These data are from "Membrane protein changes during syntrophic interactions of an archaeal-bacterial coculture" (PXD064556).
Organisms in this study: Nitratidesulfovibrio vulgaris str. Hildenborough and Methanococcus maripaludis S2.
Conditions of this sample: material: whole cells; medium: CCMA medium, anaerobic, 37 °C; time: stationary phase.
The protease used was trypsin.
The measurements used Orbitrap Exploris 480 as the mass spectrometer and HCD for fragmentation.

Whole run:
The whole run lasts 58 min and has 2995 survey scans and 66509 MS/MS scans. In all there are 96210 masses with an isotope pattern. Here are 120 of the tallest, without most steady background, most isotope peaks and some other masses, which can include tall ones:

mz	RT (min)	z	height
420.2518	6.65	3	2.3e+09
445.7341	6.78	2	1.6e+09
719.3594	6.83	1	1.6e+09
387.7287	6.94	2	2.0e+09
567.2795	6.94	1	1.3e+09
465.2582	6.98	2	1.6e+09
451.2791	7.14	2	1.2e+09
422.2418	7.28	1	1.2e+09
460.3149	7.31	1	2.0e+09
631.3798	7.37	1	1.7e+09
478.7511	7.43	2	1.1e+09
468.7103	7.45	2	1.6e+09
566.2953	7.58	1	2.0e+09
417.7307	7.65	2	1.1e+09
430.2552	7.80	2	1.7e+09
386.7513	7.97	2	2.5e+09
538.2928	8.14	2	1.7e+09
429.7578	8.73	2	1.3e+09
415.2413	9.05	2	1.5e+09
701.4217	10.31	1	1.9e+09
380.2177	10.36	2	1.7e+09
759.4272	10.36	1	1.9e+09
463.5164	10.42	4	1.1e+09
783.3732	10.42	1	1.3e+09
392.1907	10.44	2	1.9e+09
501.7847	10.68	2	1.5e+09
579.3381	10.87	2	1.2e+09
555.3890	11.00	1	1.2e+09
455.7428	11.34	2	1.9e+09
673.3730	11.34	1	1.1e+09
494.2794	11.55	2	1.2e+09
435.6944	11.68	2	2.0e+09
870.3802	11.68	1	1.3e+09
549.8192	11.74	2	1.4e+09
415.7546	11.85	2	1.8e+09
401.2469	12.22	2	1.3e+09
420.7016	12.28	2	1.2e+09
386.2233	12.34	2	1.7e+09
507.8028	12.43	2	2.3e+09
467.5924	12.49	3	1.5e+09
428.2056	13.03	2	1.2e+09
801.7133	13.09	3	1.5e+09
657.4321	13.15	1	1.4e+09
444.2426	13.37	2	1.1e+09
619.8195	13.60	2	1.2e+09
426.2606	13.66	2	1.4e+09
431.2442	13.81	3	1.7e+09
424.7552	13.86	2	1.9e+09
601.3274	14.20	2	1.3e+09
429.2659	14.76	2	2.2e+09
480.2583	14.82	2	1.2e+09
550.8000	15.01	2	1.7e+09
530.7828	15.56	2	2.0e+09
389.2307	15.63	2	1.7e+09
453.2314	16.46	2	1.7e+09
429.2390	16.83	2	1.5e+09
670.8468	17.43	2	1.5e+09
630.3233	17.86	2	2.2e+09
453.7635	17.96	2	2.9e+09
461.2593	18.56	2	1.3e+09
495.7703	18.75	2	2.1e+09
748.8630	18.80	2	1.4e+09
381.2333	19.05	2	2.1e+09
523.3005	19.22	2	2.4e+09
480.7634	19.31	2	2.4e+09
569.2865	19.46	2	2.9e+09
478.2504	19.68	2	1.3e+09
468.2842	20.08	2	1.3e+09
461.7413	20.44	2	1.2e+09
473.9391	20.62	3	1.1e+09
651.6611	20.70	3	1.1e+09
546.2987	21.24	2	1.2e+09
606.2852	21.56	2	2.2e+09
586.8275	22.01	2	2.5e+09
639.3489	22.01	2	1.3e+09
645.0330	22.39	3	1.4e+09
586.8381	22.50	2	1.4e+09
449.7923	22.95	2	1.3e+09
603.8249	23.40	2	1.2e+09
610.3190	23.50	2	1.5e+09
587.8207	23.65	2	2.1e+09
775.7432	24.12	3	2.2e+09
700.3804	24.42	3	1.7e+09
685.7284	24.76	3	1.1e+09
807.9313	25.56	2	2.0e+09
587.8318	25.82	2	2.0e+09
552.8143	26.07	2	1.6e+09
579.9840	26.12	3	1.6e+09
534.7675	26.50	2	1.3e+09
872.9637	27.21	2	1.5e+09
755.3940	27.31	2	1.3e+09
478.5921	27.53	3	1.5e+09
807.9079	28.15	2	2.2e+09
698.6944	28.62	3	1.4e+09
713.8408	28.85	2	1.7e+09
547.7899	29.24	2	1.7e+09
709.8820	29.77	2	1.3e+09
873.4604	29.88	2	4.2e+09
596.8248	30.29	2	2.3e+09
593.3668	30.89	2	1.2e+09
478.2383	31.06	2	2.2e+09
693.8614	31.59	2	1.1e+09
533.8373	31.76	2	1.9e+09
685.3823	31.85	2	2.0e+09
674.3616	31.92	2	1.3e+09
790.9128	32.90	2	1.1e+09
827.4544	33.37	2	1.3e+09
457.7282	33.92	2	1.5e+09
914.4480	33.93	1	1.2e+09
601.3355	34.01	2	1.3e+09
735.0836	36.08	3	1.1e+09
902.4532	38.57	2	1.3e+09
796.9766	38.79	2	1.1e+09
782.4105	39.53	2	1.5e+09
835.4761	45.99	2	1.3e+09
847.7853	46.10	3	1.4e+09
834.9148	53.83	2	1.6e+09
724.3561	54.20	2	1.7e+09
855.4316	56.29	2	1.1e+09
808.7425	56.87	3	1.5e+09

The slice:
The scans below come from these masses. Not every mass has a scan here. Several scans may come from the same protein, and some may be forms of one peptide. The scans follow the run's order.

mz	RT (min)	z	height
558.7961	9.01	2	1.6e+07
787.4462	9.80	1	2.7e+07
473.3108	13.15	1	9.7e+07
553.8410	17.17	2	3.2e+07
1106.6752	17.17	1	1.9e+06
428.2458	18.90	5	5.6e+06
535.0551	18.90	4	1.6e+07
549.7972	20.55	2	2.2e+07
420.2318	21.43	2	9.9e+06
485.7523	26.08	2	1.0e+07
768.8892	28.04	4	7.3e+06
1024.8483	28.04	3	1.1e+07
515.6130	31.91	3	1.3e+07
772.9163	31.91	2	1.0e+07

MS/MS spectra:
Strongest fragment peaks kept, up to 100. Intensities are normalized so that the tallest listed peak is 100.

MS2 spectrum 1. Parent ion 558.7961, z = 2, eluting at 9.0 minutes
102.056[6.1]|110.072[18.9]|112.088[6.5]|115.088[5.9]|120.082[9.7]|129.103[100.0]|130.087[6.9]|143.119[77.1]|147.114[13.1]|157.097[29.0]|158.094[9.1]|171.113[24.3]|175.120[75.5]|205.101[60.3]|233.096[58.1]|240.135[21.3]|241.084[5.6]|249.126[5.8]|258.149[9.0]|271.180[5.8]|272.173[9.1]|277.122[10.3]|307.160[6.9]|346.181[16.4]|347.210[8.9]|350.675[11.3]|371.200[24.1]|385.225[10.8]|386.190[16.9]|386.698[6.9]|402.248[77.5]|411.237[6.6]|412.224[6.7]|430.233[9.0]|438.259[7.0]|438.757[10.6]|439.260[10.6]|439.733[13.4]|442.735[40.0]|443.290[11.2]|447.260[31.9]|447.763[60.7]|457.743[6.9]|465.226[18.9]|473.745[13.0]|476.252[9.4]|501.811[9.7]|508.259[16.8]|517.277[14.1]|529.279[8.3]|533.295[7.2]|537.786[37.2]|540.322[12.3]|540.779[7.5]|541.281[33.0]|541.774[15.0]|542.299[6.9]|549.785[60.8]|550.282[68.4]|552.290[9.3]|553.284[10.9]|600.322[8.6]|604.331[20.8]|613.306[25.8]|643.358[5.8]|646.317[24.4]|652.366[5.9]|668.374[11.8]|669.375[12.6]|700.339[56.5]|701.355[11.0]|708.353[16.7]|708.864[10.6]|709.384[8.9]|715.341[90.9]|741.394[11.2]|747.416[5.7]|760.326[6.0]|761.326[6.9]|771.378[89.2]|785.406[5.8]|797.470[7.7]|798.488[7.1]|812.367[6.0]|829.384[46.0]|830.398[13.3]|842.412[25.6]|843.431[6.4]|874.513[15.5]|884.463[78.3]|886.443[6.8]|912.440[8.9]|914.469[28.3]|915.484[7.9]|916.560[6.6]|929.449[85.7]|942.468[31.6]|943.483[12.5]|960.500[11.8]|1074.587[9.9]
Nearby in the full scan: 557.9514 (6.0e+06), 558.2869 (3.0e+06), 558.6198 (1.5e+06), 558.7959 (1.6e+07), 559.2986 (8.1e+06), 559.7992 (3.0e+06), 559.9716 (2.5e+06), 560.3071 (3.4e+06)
Fragment ions: y1 at 175.120, y3 at 402.248, y4 at 517.277, y5 at 646.317, y8(2+) at 473.745, b2 at 171.113, b3 at 258.149, b7 at 715.341, b8 at 829.384, b9 at 942.468, y1-17 at 158.094, y2-17 at 271.180, y3-17 at 385.225, y7-17 at 842.412, y8-17 at 929.449, y8-17(2+) at 465.226, b3-18 at 240.135, a2 at 143.119, a9 at 914.469, parent-18(2+) at 549.785, parent-17(2+) at 550.282, imm E at 102.056, imm R-17 at 112.088
Shortlist:
1. GISGREDNIR: 0.99

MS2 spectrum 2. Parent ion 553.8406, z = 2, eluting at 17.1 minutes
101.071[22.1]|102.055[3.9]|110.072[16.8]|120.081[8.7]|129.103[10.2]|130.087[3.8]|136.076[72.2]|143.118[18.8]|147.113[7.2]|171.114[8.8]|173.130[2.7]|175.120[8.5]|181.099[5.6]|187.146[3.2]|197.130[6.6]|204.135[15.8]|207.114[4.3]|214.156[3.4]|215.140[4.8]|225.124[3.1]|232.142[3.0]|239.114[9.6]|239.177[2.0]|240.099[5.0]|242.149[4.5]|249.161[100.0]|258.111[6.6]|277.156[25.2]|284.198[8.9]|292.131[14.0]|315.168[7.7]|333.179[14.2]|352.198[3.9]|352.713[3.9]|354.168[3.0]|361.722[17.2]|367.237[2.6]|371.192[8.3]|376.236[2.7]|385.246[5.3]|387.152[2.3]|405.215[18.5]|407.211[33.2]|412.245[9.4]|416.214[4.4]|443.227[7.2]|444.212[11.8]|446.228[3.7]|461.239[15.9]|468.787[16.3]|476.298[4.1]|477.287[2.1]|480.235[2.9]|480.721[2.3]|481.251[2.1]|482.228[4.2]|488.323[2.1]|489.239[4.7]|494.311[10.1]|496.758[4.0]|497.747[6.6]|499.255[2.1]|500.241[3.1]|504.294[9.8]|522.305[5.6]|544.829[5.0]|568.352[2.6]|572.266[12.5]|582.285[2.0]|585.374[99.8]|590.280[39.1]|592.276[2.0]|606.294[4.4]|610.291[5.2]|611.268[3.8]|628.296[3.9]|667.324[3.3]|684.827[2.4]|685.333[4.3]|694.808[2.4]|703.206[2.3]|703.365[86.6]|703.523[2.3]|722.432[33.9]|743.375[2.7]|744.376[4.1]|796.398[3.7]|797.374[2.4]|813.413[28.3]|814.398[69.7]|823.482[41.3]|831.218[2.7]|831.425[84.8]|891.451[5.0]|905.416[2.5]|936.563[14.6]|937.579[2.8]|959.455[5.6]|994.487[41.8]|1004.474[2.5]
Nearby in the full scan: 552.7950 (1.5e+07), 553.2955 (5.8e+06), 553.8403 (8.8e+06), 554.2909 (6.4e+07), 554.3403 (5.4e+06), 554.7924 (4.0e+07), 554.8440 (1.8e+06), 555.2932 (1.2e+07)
Fragment ions: y1 at 175.120, y4 at 488.323, y5 at 585.374, y6 at 722.432, y6(2+) at 361.722, y7 at 823.482, y7(2+) at 412.245, y8 at 936.563, y8(2+) at 468.787, b2 at 171.114, b3 at 284.198, b4 at 385.246, b5 at 522.305, y5-17 at 568.352, y6-18(2+) at 352.713, b4-18 at 367.237, b5-18 at 504.294, a2 at 143.118, a5 at 494.311, parent-18(2+) at 544.829, internal ITH at 352.198, imm H at 110.072
Shortlist:
1. GIITHPTVLR: 0.99
Looks chimeric with: LYQLEQEGK (2+), giving y1 at 147.113, y2 at 204.135, b2 at 277.156, y3 at 333.179, b3 at 405.215, y4 at 461.239, y5 at 590.280, y6 at 703.365, y7 at 831.425, y8 at 994.487

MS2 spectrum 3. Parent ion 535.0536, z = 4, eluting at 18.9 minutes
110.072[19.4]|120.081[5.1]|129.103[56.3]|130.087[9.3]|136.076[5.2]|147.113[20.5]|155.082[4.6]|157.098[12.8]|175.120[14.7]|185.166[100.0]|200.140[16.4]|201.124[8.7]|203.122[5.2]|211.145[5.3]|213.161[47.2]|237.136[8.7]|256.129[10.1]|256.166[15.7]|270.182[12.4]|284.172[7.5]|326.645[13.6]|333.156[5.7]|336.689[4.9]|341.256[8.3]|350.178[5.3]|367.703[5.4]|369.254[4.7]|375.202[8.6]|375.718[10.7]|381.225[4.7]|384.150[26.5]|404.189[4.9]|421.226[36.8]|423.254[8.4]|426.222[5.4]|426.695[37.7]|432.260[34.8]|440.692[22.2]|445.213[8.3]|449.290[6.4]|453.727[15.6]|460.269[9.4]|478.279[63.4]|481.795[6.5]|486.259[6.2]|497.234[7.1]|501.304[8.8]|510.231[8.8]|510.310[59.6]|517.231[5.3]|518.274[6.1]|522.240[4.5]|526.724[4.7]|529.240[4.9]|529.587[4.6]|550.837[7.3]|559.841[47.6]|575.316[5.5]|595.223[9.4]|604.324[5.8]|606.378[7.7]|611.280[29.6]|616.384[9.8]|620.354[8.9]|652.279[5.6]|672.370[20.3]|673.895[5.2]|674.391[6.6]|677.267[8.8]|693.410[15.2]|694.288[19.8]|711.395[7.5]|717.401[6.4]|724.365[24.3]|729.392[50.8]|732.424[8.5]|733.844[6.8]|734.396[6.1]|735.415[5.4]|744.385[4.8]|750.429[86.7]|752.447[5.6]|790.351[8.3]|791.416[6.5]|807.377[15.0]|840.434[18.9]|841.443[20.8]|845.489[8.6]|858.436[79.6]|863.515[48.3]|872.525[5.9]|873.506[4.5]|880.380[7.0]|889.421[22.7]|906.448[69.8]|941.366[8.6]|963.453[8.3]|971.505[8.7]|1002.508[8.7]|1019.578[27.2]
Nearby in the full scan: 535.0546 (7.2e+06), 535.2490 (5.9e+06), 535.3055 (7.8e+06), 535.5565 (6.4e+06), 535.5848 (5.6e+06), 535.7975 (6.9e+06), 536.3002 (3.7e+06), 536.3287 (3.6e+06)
Fragment ions: y1 at 147.113, y2 at 284.172, y3 at 381.225, y4 at 478.279, y5 at 606.378, y6 at 693.410, y7 at 750.429, y7(2+) at 375.718, y8 at 863.515, y8(2+) at 432.260, y9(2+) at 481.795, y10(2+) at 510.310, y11(2+) at 559.841, y12(2+) at 616.384, y13(2+) at 673.895, y20(2+) at 1019.578, b2 at 213.161, b4 at 449.290, b6 at 620.354, b7 at 734.396, b7(2+) at 367.703, b8 at 791.416, b9 at 906.448, b9(2+) at 453.727, y1-18 at 129.103, y1-17 at 130.087, y4-18 at 460.269, y7-18 at 732.424, y8-18(2+) at 423.254, y10-18(2+) at 501.304, y11-18(2+) at 550.837, b9-17 at 889.421, b9-17(2+) at 445.213, b10-17 at 1002.508, a2 at 185.166, internal VG at 157.098, internal VH at 237.136, internal VGV at 256.166, internal IVG at 270.182, internal IVGV at 369.254, imm H at 110.072, y13(2+)+i at 674.391
Shortlist:
1. VIVHGNNGDIVGVLGSKPPHK: 0.99

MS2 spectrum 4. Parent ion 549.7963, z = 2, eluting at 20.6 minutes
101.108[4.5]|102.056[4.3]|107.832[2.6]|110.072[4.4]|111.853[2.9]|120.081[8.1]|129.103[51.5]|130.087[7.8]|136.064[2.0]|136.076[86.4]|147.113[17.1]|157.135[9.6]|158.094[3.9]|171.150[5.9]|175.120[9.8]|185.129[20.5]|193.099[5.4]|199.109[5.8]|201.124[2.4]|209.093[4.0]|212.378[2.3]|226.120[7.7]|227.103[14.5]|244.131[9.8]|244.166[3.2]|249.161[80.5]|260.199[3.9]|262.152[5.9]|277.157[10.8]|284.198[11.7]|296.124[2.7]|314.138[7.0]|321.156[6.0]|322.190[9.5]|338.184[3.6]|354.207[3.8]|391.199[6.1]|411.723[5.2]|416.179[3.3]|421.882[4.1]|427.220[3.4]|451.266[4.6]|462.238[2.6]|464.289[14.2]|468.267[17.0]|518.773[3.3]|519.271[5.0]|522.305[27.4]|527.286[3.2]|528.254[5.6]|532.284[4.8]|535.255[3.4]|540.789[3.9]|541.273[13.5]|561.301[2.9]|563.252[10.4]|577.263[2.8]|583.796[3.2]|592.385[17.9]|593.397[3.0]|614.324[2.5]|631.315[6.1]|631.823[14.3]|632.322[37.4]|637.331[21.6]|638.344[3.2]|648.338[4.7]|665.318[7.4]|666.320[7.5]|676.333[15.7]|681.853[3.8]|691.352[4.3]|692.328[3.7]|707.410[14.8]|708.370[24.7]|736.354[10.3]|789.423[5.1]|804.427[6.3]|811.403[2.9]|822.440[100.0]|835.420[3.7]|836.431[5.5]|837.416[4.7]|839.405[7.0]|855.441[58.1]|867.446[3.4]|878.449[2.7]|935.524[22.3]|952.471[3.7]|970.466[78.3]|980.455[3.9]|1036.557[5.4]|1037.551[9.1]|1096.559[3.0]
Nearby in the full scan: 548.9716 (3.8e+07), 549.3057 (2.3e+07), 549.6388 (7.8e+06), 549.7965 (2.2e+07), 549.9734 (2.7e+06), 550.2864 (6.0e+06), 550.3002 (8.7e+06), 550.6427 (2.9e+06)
Fragment ions: y1 at 147.113, y2 at 260.199, y4 at 464.289, y5 at 592.385, y6 at 707.410, y6(2+) at 354.207, y7 at 822.440, y7(2+) at 411.723, y8 at 935.524, y8(2+) at 468.267, b2 at 277.157, b6 at 692.328, b7 at 839.405, b8 at 952.471, y1-18 at 129.103, y1-17 at 130.087, y7-18 at 804.427, a2 at 249.161, a7 at 811.403, parent-18(2+) at 540.789, internal DDKG at 416.179, imm K at 101.108, imm F at 120.081, imm Y at 136.076
Shortlist:
1. YIDDKGFLK: 0.99

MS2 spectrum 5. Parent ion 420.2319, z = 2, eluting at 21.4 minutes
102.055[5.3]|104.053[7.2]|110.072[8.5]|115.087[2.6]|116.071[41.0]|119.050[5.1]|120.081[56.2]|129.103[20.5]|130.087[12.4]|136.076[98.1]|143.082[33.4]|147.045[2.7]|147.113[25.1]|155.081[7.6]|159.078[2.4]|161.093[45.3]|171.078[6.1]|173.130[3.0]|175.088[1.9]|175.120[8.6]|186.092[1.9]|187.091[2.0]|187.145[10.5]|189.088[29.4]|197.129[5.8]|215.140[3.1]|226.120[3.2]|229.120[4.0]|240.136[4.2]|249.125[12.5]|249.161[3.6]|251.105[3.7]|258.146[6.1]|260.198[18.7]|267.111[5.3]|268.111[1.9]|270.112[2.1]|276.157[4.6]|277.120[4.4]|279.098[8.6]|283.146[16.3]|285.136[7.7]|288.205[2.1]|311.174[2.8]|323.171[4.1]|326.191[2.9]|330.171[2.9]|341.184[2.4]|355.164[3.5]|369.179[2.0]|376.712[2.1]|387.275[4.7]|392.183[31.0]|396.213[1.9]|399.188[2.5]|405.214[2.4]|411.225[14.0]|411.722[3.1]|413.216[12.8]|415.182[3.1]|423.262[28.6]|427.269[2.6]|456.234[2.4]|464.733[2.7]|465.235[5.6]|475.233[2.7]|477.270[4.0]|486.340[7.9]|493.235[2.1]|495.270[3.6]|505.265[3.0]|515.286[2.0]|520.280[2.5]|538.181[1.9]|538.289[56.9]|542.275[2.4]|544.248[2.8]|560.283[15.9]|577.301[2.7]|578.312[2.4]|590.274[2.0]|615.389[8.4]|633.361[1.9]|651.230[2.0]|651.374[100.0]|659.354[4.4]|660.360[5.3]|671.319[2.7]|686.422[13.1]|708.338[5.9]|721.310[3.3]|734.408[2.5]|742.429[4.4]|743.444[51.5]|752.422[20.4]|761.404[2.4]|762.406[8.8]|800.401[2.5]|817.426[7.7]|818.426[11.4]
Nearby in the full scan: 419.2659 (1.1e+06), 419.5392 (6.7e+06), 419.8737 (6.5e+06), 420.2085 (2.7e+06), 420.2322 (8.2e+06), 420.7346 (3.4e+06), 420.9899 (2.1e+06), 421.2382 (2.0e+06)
Fragment ions: y1 at 147.113, y2 at 260.198, y3 at 423.262, y4 at 538.289, y5 at 651.374, y5(2+) at 326.191, y6 at 752.422, y6(2+) at 376.712, b2 at 189.088, y1-18 at 129.103, y1-17 at 130.087, y4-18 at 520.280, y5-18 at 633.361, y6-18 at 734.408, b2-18 at 171.078, b4-18 at 399.188, a2 at 161.093, parent-18(2+) at 411.225, parent-17(2+) at 411.722, internal TL-28 at 187.145, internal TL-18 at 197.129, internal TL at 215.140, internal LD at 229.120, internal DY-28 at 251.105, internal DY at 279.098, internal LDY at 392.183, internal TLDY at 493.235, internal LDYL at 505.265, imm Y at 136.076
Shortlist:
1. STLDYLK: 0.99
Looks chimeric with: YFEGTVFHEK (3+), giving y2 at 276.157, y3 at 413.216, y4 at 560.283, y5 at 659.354, y7 at 817.426

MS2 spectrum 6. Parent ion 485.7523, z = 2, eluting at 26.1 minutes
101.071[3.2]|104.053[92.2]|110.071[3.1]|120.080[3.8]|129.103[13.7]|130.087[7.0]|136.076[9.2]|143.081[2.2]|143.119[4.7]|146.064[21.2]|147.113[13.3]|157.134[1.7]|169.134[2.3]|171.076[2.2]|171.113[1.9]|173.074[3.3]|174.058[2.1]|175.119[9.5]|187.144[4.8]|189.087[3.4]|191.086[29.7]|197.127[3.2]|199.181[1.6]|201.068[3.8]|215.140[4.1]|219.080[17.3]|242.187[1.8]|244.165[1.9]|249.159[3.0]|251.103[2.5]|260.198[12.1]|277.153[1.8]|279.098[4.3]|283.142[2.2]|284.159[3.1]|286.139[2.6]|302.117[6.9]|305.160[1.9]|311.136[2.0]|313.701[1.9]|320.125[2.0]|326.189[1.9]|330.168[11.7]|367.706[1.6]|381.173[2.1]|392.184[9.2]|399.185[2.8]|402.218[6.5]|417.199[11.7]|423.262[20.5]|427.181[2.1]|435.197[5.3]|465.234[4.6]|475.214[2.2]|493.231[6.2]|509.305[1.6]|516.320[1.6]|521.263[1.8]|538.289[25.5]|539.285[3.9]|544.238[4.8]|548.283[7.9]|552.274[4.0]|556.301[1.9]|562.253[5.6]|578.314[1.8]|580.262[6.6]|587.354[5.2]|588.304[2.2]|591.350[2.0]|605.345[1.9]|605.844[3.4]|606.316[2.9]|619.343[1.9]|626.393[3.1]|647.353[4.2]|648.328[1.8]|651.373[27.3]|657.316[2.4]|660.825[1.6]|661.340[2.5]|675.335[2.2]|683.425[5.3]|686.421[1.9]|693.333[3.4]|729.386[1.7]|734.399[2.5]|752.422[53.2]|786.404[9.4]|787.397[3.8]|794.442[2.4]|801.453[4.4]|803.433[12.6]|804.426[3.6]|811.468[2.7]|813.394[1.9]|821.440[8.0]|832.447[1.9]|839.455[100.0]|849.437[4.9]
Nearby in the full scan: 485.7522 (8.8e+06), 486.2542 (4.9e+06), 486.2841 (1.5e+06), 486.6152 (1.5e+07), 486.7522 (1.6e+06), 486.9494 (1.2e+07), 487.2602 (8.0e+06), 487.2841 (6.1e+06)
Relative to scan 5, the neutral mass is about 131.04 Da heavier. Shared peaks include that scan's y1, y2, y3, y4, y5, y5(2+) and y6. Shifted by that mass: that scan's b2 to 320.125 (b3 here).
Fragment ions: y1 at 147.113, y2 at 260.198, y3 at 423.262, y4 at 538.289, y5 at 651.373, y5(2+) at 326.189, y6 at 752.422, y7 at 839.455, b2 at 219.080, b3 at 320.125, y1-18 at 129.103, y1-17 at 130.087, y2-18 at 242.187, y4-17 at 521.263, y6-18(2+) at 367.706, y7-18 at 821.440, b2-18 at 201.068, b3-18 at 302.117, a2 at 191.086, internal ST-18 at 171.076, internal TL-28 at 187.144, internal ST at 189.087, internal TL-18 at 197.127, internal TL at 215.140, internal YL-28 at 249.159, internal DY-28 at 251.103, internal YL at 277.153, internal DY at 279.098, internal TLD at 330.168, internal LDY at 392.184, internal STLD at 417.199, internal TLDY at 493.231, imm M at 104.053, imm Y at 136.076
Shortlist:
1. MSTLDYLK: 0.99
Looks chimeric with: RYDIVQGPQLLR (3+), giving y1 at 175.119, b3 at 435.197, b4 at 548.283, b5 at 647.353, y6 at 683.425

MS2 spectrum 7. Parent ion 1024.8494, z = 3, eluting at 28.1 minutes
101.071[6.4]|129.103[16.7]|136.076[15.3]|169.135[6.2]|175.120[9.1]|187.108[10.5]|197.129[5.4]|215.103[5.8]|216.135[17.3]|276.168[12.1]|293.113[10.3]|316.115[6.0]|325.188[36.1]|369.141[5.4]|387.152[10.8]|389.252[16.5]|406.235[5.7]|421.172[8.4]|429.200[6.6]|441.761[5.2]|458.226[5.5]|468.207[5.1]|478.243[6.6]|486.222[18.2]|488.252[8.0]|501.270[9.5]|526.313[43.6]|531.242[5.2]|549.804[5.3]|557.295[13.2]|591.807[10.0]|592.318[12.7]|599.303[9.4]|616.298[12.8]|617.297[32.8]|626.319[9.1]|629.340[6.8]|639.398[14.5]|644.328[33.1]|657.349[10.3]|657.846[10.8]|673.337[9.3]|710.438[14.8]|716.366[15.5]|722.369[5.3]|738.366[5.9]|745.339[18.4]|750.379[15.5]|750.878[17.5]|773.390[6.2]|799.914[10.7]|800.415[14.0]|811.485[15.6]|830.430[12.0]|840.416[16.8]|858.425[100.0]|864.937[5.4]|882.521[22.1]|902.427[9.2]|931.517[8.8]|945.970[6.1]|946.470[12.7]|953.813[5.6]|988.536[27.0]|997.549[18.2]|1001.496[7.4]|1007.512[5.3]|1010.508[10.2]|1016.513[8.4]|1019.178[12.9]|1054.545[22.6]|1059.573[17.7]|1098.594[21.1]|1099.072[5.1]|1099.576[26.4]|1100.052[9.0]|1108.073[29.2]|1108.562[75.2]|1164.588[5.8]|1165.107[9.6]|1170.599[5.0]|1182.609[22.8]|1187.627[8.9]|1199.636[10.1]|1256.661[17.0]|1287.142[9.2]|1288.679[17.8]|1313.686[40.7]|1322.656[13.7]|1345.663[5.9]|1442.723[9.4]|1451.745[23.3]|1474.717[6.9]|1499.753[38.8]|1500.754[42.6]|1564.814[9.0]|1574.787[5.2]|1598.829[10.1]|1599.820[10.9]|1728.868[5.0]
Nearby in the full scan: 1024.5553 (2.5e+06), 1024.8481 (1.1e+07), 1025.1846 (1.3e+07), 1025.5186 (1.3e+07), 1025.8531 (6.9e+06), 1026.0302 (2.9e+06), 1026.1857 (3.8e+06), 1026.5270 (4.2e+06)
Fragment ions: y1 at 175.120, y2 at 276.168, y3 at 389.252, y4 at 526.313, y5 at 639.398, y6 at 710.438, y7 at 811.485, y8 at 882.521, y8(2+) at 441.761, y9 at 997.549, y10 at 1098.594, y10(2+) at 549.804, y11 at 1199.636, y12 at 1256.661, y13 at 1313.686, y13(2+) at 657.349, y14 at 1442.723, y15 at 1499.753, y15(2+) at 750.379, y16 at 1598.829, y16(2+) at 799.914, y18(2+) at 945.970, y21(2+) at 1108.073, y22(2+) at 1164.588, b2 at 215.103, b5 at 501.270, b6 at 616.298, b7 at 745.339, b8 at 858.425, b9(2+) at 478.243, b10 at 1054.545, b11 at 1182.609, b11(2+) at 591.807, b12 at 1345.663, b12(2+) at 673.337, b13 at 1474.717, y19-17(2+) at 1001.496, b8-18 at 840.416, a2 at 187.108, a8 at 830.430, parent-17(3+) at 1019.178, internal PV-28 at 169.135, internal PV at 197.129, internal SK at 216.135, internal YE at 293.113, internal PVQ at 325.188, internal QYE at 421.172, internal ADEI at 429.200, internal PVQY at 488.252, internal PVQYE at 617.297, internal PVQYEV at 716.366, imm Q at 101.071, imm Y at 136.076, y13(2+)+i at 657.846, y15(2+)+i at 750.878, y16(2+)+i at 800.415, y18(2+)+i at 946.470, y15+i at 1500.754, y16+i at 1599.820
Shortlist:
1. DVSKADEIPVQYEVGEGGTTDATAIHLTR: 0.99
Looks chimeric with: EADAVIYTQAGPEISVASTK (2+), giving b3 at 316.115, b4 at 387.152, y4 at 406.235, b5 at 486.222, b6 at 599.303, y9 at 931.517, y10 at 988.536, y11 at 1059.573, y12 at 1187.627, y13 at 1288.679, y14 at 1451.745

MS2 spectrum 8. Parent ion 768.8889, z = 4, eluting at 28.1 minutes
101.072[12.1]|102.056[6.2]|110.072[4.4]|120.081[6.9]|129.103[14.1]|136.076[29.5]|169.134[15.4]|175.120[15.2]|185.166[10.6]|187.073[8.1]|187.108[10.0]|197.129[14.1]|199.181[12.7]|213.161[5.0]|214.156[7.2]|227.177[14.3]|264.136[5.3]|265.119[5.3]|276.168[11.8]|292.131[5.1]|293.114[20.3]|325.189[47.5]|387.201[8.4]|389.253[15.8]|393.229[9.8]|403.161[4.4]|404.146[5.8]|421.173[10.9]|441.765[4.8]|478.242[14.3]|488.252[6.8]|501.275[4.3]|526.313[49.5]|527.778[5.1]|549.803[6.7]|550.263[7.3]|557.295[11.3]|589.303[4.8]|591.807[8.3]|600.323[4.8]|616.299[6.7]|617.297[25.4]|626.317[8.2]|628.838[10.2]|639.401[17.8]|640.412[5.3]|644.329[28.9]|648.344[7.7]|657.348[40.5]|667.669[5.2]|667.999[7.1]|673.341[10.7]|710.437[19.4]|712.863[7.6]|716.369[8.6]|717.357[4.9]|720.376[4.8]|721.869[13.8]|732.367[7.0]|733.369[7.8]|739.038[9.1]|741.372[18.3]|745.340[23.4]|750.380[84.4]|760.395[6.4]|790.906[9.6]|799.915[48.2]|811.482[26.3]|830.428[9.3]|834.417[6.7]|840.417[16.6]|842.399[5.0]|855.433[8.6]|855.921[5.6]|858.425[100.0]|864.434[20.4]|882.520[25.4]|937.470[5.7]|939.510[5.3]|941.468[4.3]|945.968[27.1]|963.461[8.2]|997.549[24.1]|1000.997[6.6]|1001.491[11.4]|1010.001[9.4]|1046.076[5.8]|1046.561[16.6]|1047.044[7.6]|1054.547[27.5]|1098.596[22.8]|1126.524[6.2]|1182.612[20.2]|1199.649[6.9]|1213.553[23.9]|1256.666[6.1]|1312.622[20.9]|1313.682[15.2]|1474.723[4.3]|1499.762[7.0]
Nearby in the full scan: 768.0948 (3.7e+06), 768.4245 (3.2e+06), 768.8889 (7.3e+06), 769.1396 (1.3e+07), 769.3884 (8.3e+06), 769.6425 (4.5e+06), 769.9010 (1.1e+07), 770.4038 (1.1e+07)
The same neutral mass as scan 7, at another charge and at about the same time. The peaks in common include scan 7's y11, y12, y13, y13(2+), y15, y15(2+), y16(2+) and y18(2+).
Fragment ions: y1 at 175.120, y2 at 276.168, y3 at 389.253, y4 at 526.313, y5 at 639.401, y6 at 710.437, y7 at 811.482, y8 at 882.520, y8(2+) at 441.765, y9 at 997.549, y10 at 1098.596, y10(2+) at 549.803, y11 at 1199.649, y11(2+) at 600.323, y12 at 1256.666, y12(2+) at 628.838, y13 at 1313.682, y13(2+) at 657.348, y14(2+) at 721.869, y15 at 1499.762, y15(2+) at 750.380, y16(2+) at 799.915, y17(2+) at 864.434, y18(2+) at 945.968, y19(2+) at 1010.001, y21(3+) at 739.038, b6 at 616.299, b7 at 745.340, b8 at 858.425, b9(2+) at 478.242, b10 at 1054.547, b10(2+) at 527.778, b11 at 1182.612, b11(2+) at 591.807, b12(2+) at 673.341, b13 at 1474.723, y13-18(2+) at 648.344, y14-18(2+) at 712.863, y15-18(2+) at 741.372, y16-18(2+) at 790.906, y17-18(2+) at 855.433, y17-17(2+) at 855.921, y19-18(2+) at 1000.997, y19-17(2+) at 1001.491, b8-18 at 840.417, b9-18 at 937.470, a2 at 187.108, a8 at 830.428, internal PV-28 at 169.134, internal AD at 187.073, internal PV at 197.129, internal QY-28 at 264.136, internal YE-28 at 265.119, internal QY at 292.131, internal YE at 293.114, internal PVQ at 325.189, internal QYE-18 at 403.161, internal QYE at 421.173, internal PVQY at 488.252, internal PVQYE at 617.297, internal PVQYEV at 716.369, imm Q at 101.072, imm E at 102.056, imm H at 110.072, imm Y at 136.076
Shortlist:
1. DVSKADEIPVQYEVGEGGTTDATAIHLTR: 0.99

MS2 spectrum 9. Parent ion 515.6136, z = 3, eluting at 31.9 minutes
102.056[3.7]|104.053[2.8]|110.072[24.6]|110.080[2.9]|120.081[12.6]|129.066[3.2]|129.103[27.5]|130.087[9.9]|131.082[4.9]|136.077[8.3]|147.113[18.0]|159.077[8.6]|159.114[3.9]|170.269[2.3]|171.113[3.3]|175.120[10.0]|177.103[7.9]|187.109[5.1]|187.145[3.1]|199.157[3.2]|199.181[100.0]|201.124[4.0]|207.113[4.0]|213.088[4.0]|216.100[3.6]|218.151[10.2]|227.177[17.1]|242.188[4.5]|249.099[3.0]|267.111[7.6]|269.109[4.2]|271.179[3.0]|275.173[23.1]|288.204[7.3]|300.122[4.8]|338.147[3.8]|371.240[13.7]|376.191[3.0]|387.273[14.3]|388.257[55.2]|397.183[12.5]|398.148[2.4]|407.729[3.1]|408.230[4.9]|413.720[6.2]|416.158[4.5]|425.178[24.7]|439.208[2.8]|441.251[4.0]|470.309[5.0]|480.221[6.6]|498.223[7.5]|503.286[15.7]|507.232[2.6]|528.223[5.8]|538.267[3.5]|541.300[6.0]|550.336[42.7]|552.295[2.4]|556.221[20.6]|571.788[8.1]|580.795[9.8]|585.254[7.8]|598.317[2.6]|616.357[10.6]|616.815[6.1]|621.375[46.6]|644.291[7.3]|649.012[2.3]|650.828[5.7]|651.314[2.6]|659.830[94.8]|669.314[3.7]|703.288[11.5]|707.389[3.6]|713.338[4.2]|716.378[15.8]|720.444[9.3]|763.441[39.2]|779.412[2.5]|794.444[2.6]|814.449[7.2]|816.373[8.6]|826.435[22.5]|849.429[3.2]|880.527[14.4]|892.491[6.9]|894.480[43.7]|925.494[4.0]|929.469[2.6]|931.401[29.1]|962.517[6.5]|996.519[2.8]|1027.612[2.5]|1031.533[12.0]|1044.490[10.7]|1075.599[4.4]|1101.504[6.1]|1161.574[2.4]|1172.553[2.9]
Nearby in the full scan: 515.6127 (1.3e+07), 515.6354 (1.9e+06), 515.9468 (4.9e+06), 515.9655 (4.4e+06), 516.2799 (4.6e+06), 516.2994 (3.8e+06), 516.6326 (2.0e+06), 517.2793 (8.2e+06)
Fragment ions: y1 at 147.113, y2 at 218.151, y3 at 275.173, y4 at 388.257, y5 at 503.286, y7 at 763.441, y8 at 894.480, y9 at 1031.533, y10(2+) at 580.795, y12(2+) at 659.830, y13(2+) at 716.378, b2 at 227.177, b8 at 929.469, y1-18 at 129.103, y1-17 at 130.087, y2-17 at 201.124, y10-18(2+) at 571.788, y12-18(2+) at 650.828, y12-17(2+) at 651.314, a2 at 199.181, internal GA at 129.066, internal SA-28 at 131.082, internal SA at 159.077, internal IG at 171.113, internal EH-18 at 249.099, internal EH at 267.111, internal HM at 269.109, internal AEH at 338.147, internal FID at 376.191, internal EHM at 398.148, internal SAEH at 425.178, internal MFID at 507.232, imm E at 102.056, imm M at 104.053, imm H at 110.072, imm F at 120.081
Shortlist:
1. LISAEHMFIDIGAK: 0.99
Looks chimeric with: LKSPDLGDVAYVLR (3+), giving y1 at 175.120, b2 at 242.188, y2 at 288.204, y3 at 387.273, b5 at 541.300, y4 at 550.336, y5 at 621.375, y6 at 720.444, b8 at 826.435, y8 at 892.491

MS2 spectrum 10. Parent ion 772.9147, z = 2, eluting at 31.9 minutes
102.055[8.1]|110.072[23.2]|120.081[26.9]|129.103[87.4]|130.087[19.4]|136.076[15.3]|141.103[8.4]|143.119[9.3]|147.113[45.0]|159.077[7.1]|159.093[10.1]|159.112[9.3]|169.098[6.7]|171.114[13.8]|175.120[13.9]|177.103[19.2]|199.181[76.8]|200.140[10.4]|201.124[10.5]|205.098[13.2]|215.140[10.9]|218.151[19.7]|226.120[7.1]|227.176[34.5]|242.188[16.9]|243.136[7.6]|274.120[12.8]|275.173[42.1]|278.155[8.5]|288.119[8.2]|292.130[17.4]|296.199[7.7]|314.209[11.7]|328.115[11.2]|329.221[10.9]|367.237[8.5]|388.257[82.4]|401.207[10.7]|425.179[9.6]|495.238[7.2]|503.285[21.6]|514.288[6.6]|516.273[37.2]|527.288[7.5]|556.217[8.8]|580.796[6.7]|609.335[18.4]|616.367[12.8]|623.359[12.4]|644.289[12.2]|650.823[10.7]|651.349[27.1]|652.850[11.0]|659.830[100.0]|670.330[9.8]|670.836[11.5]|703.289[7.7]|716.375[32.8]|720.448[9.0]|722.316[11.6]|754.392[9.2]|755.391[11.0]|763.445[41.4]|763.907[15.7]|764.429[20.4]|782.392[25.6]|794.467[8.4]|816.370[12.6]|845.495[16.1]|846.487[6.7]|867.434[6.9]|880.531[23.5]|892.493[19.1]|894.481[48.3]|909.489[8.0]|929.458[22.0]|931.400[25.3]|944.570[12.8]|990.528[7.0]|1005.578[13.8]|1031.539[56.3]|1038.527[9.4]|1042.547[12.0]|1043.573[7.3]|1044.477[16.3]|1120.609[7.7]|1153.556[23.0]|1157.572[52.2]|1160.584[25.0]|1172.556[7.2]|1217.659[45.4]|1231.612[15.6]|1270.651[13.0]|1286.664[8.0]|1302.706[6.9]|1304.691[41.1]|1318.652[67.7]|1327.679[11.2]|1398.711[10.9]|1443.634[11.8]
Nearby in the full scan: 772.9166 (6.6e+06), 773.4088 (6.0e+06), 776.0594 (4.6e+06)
Same neutral mass as scan 9, in a different charge state and at about the same time. Recurring here: that scan's y4, y5, y7, y8, y9, y10(2+), y12(2+) and y13(2+).
Fragment ions: y1 at 147.113, y2 at 218.151, y3 at 275.173, y4 at 388.257, y5 at 503.285, y6 at 616.367, y7 at 763.445, y8 at 894.481, y9 at 1031.539, y9(2+) at 516.273, y10 at 1160.584, y10(2+) at 580.796, y11 at 1231.612, y12 at 1318.652, y12(2+) at 659.830, y13(2+) at 716.375, b2 at 227.176, b3 at 314.209, b5 at 514.288, b6 at 651.349, b7 at 782.392, b8 at 929.458, b9 at 1042.547, b10 at 1157.572, b11 at 1270.651, b12 at 1327.679, b13 at 1398.711, y1-18 at 129.103, y1-17 at 130.087, y2-18 at 200.140, y2-17 at 201.124, y12-18(2+) at 650.823, b3-18 at 296.199, b4-18 at 367.237, a2 at 199.181, a7 at 754.392, parent-18(2+) at 763.907, internal IG-28 at 143.119, internal SA at 159.077, internal IG at 171.114, internal SAE at 288.119, internal ISAE at 401.207, internal SAEH at 425.179, imm E at 102.055, imm H at 110.072, imm F at 120.081
Shortlist:
1. LISAEHMFIDIGAK: 0.99
Looks chimeric with: LKSPDLGDVAYVLR (2+), giving y1 at 175.120, b2 at 242.188, b3 at 329.221, y6 at 720.448, y8 at 892.493, y9 at 1005.578, y10 at 1120.609, y11 at 1217.659, y12 at 1304.691

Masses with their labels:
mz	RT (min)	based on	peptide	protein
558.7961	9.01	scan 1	GISGREDNIR	Endoglucanase (Q6LY75)
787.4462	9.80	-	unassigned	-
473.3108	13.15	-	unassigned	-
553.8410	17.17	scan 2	GIITHPTVLR	Endoglucanase (Q6LY75)
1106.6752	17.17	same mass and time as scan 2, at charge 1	GIITHPTVLR	Endoglucanase (Q6LY75)
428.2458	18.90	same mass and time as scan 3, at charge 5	VIVHGNNGDIVGVLGSKPPHK	Endoglucanase (Q6LY75)
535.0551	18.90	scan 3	VIVHGNNGDIVGVLGSKPPHK	Endoglucanase (Q6LY75)
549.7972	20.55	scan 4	YIDDKGFLK	Endoglucanase (Q6LY75)
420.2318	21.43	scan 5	STLDYLK	Endoglucanase (Q6LY75)
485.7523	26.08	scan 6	MSTLDYLK	Endoglucanase (Q6LY75)
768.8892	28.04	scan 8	DVSKADEIPVQYEVGEGGTTDATAIHLTR	Endoglucanase (Q6LY75)
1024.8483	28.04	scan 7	DVSKADEIPVQYEVGEGGTTDATAIHLTR	Endoglucanase (Q6LY75)
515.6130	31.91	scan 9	LISAEHMFIDIGAK	Endoglucanase (Q6LY75)
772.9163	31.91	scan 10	LISAEHMFIDIGAK	Endoglucanase (Q6LY75)

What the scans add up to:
- Scans 1, 2, 3, 4, 5, 6, 7, 8, 9 and 10: 8 peptides of Endoglucanase (MMP1116, Q6LY75, Methanococcus maripaludis). These scans cover residues 1-8, 15-24, 72-80, 97-117, 126-139, 264-273 and 277-305 of its 350 residues.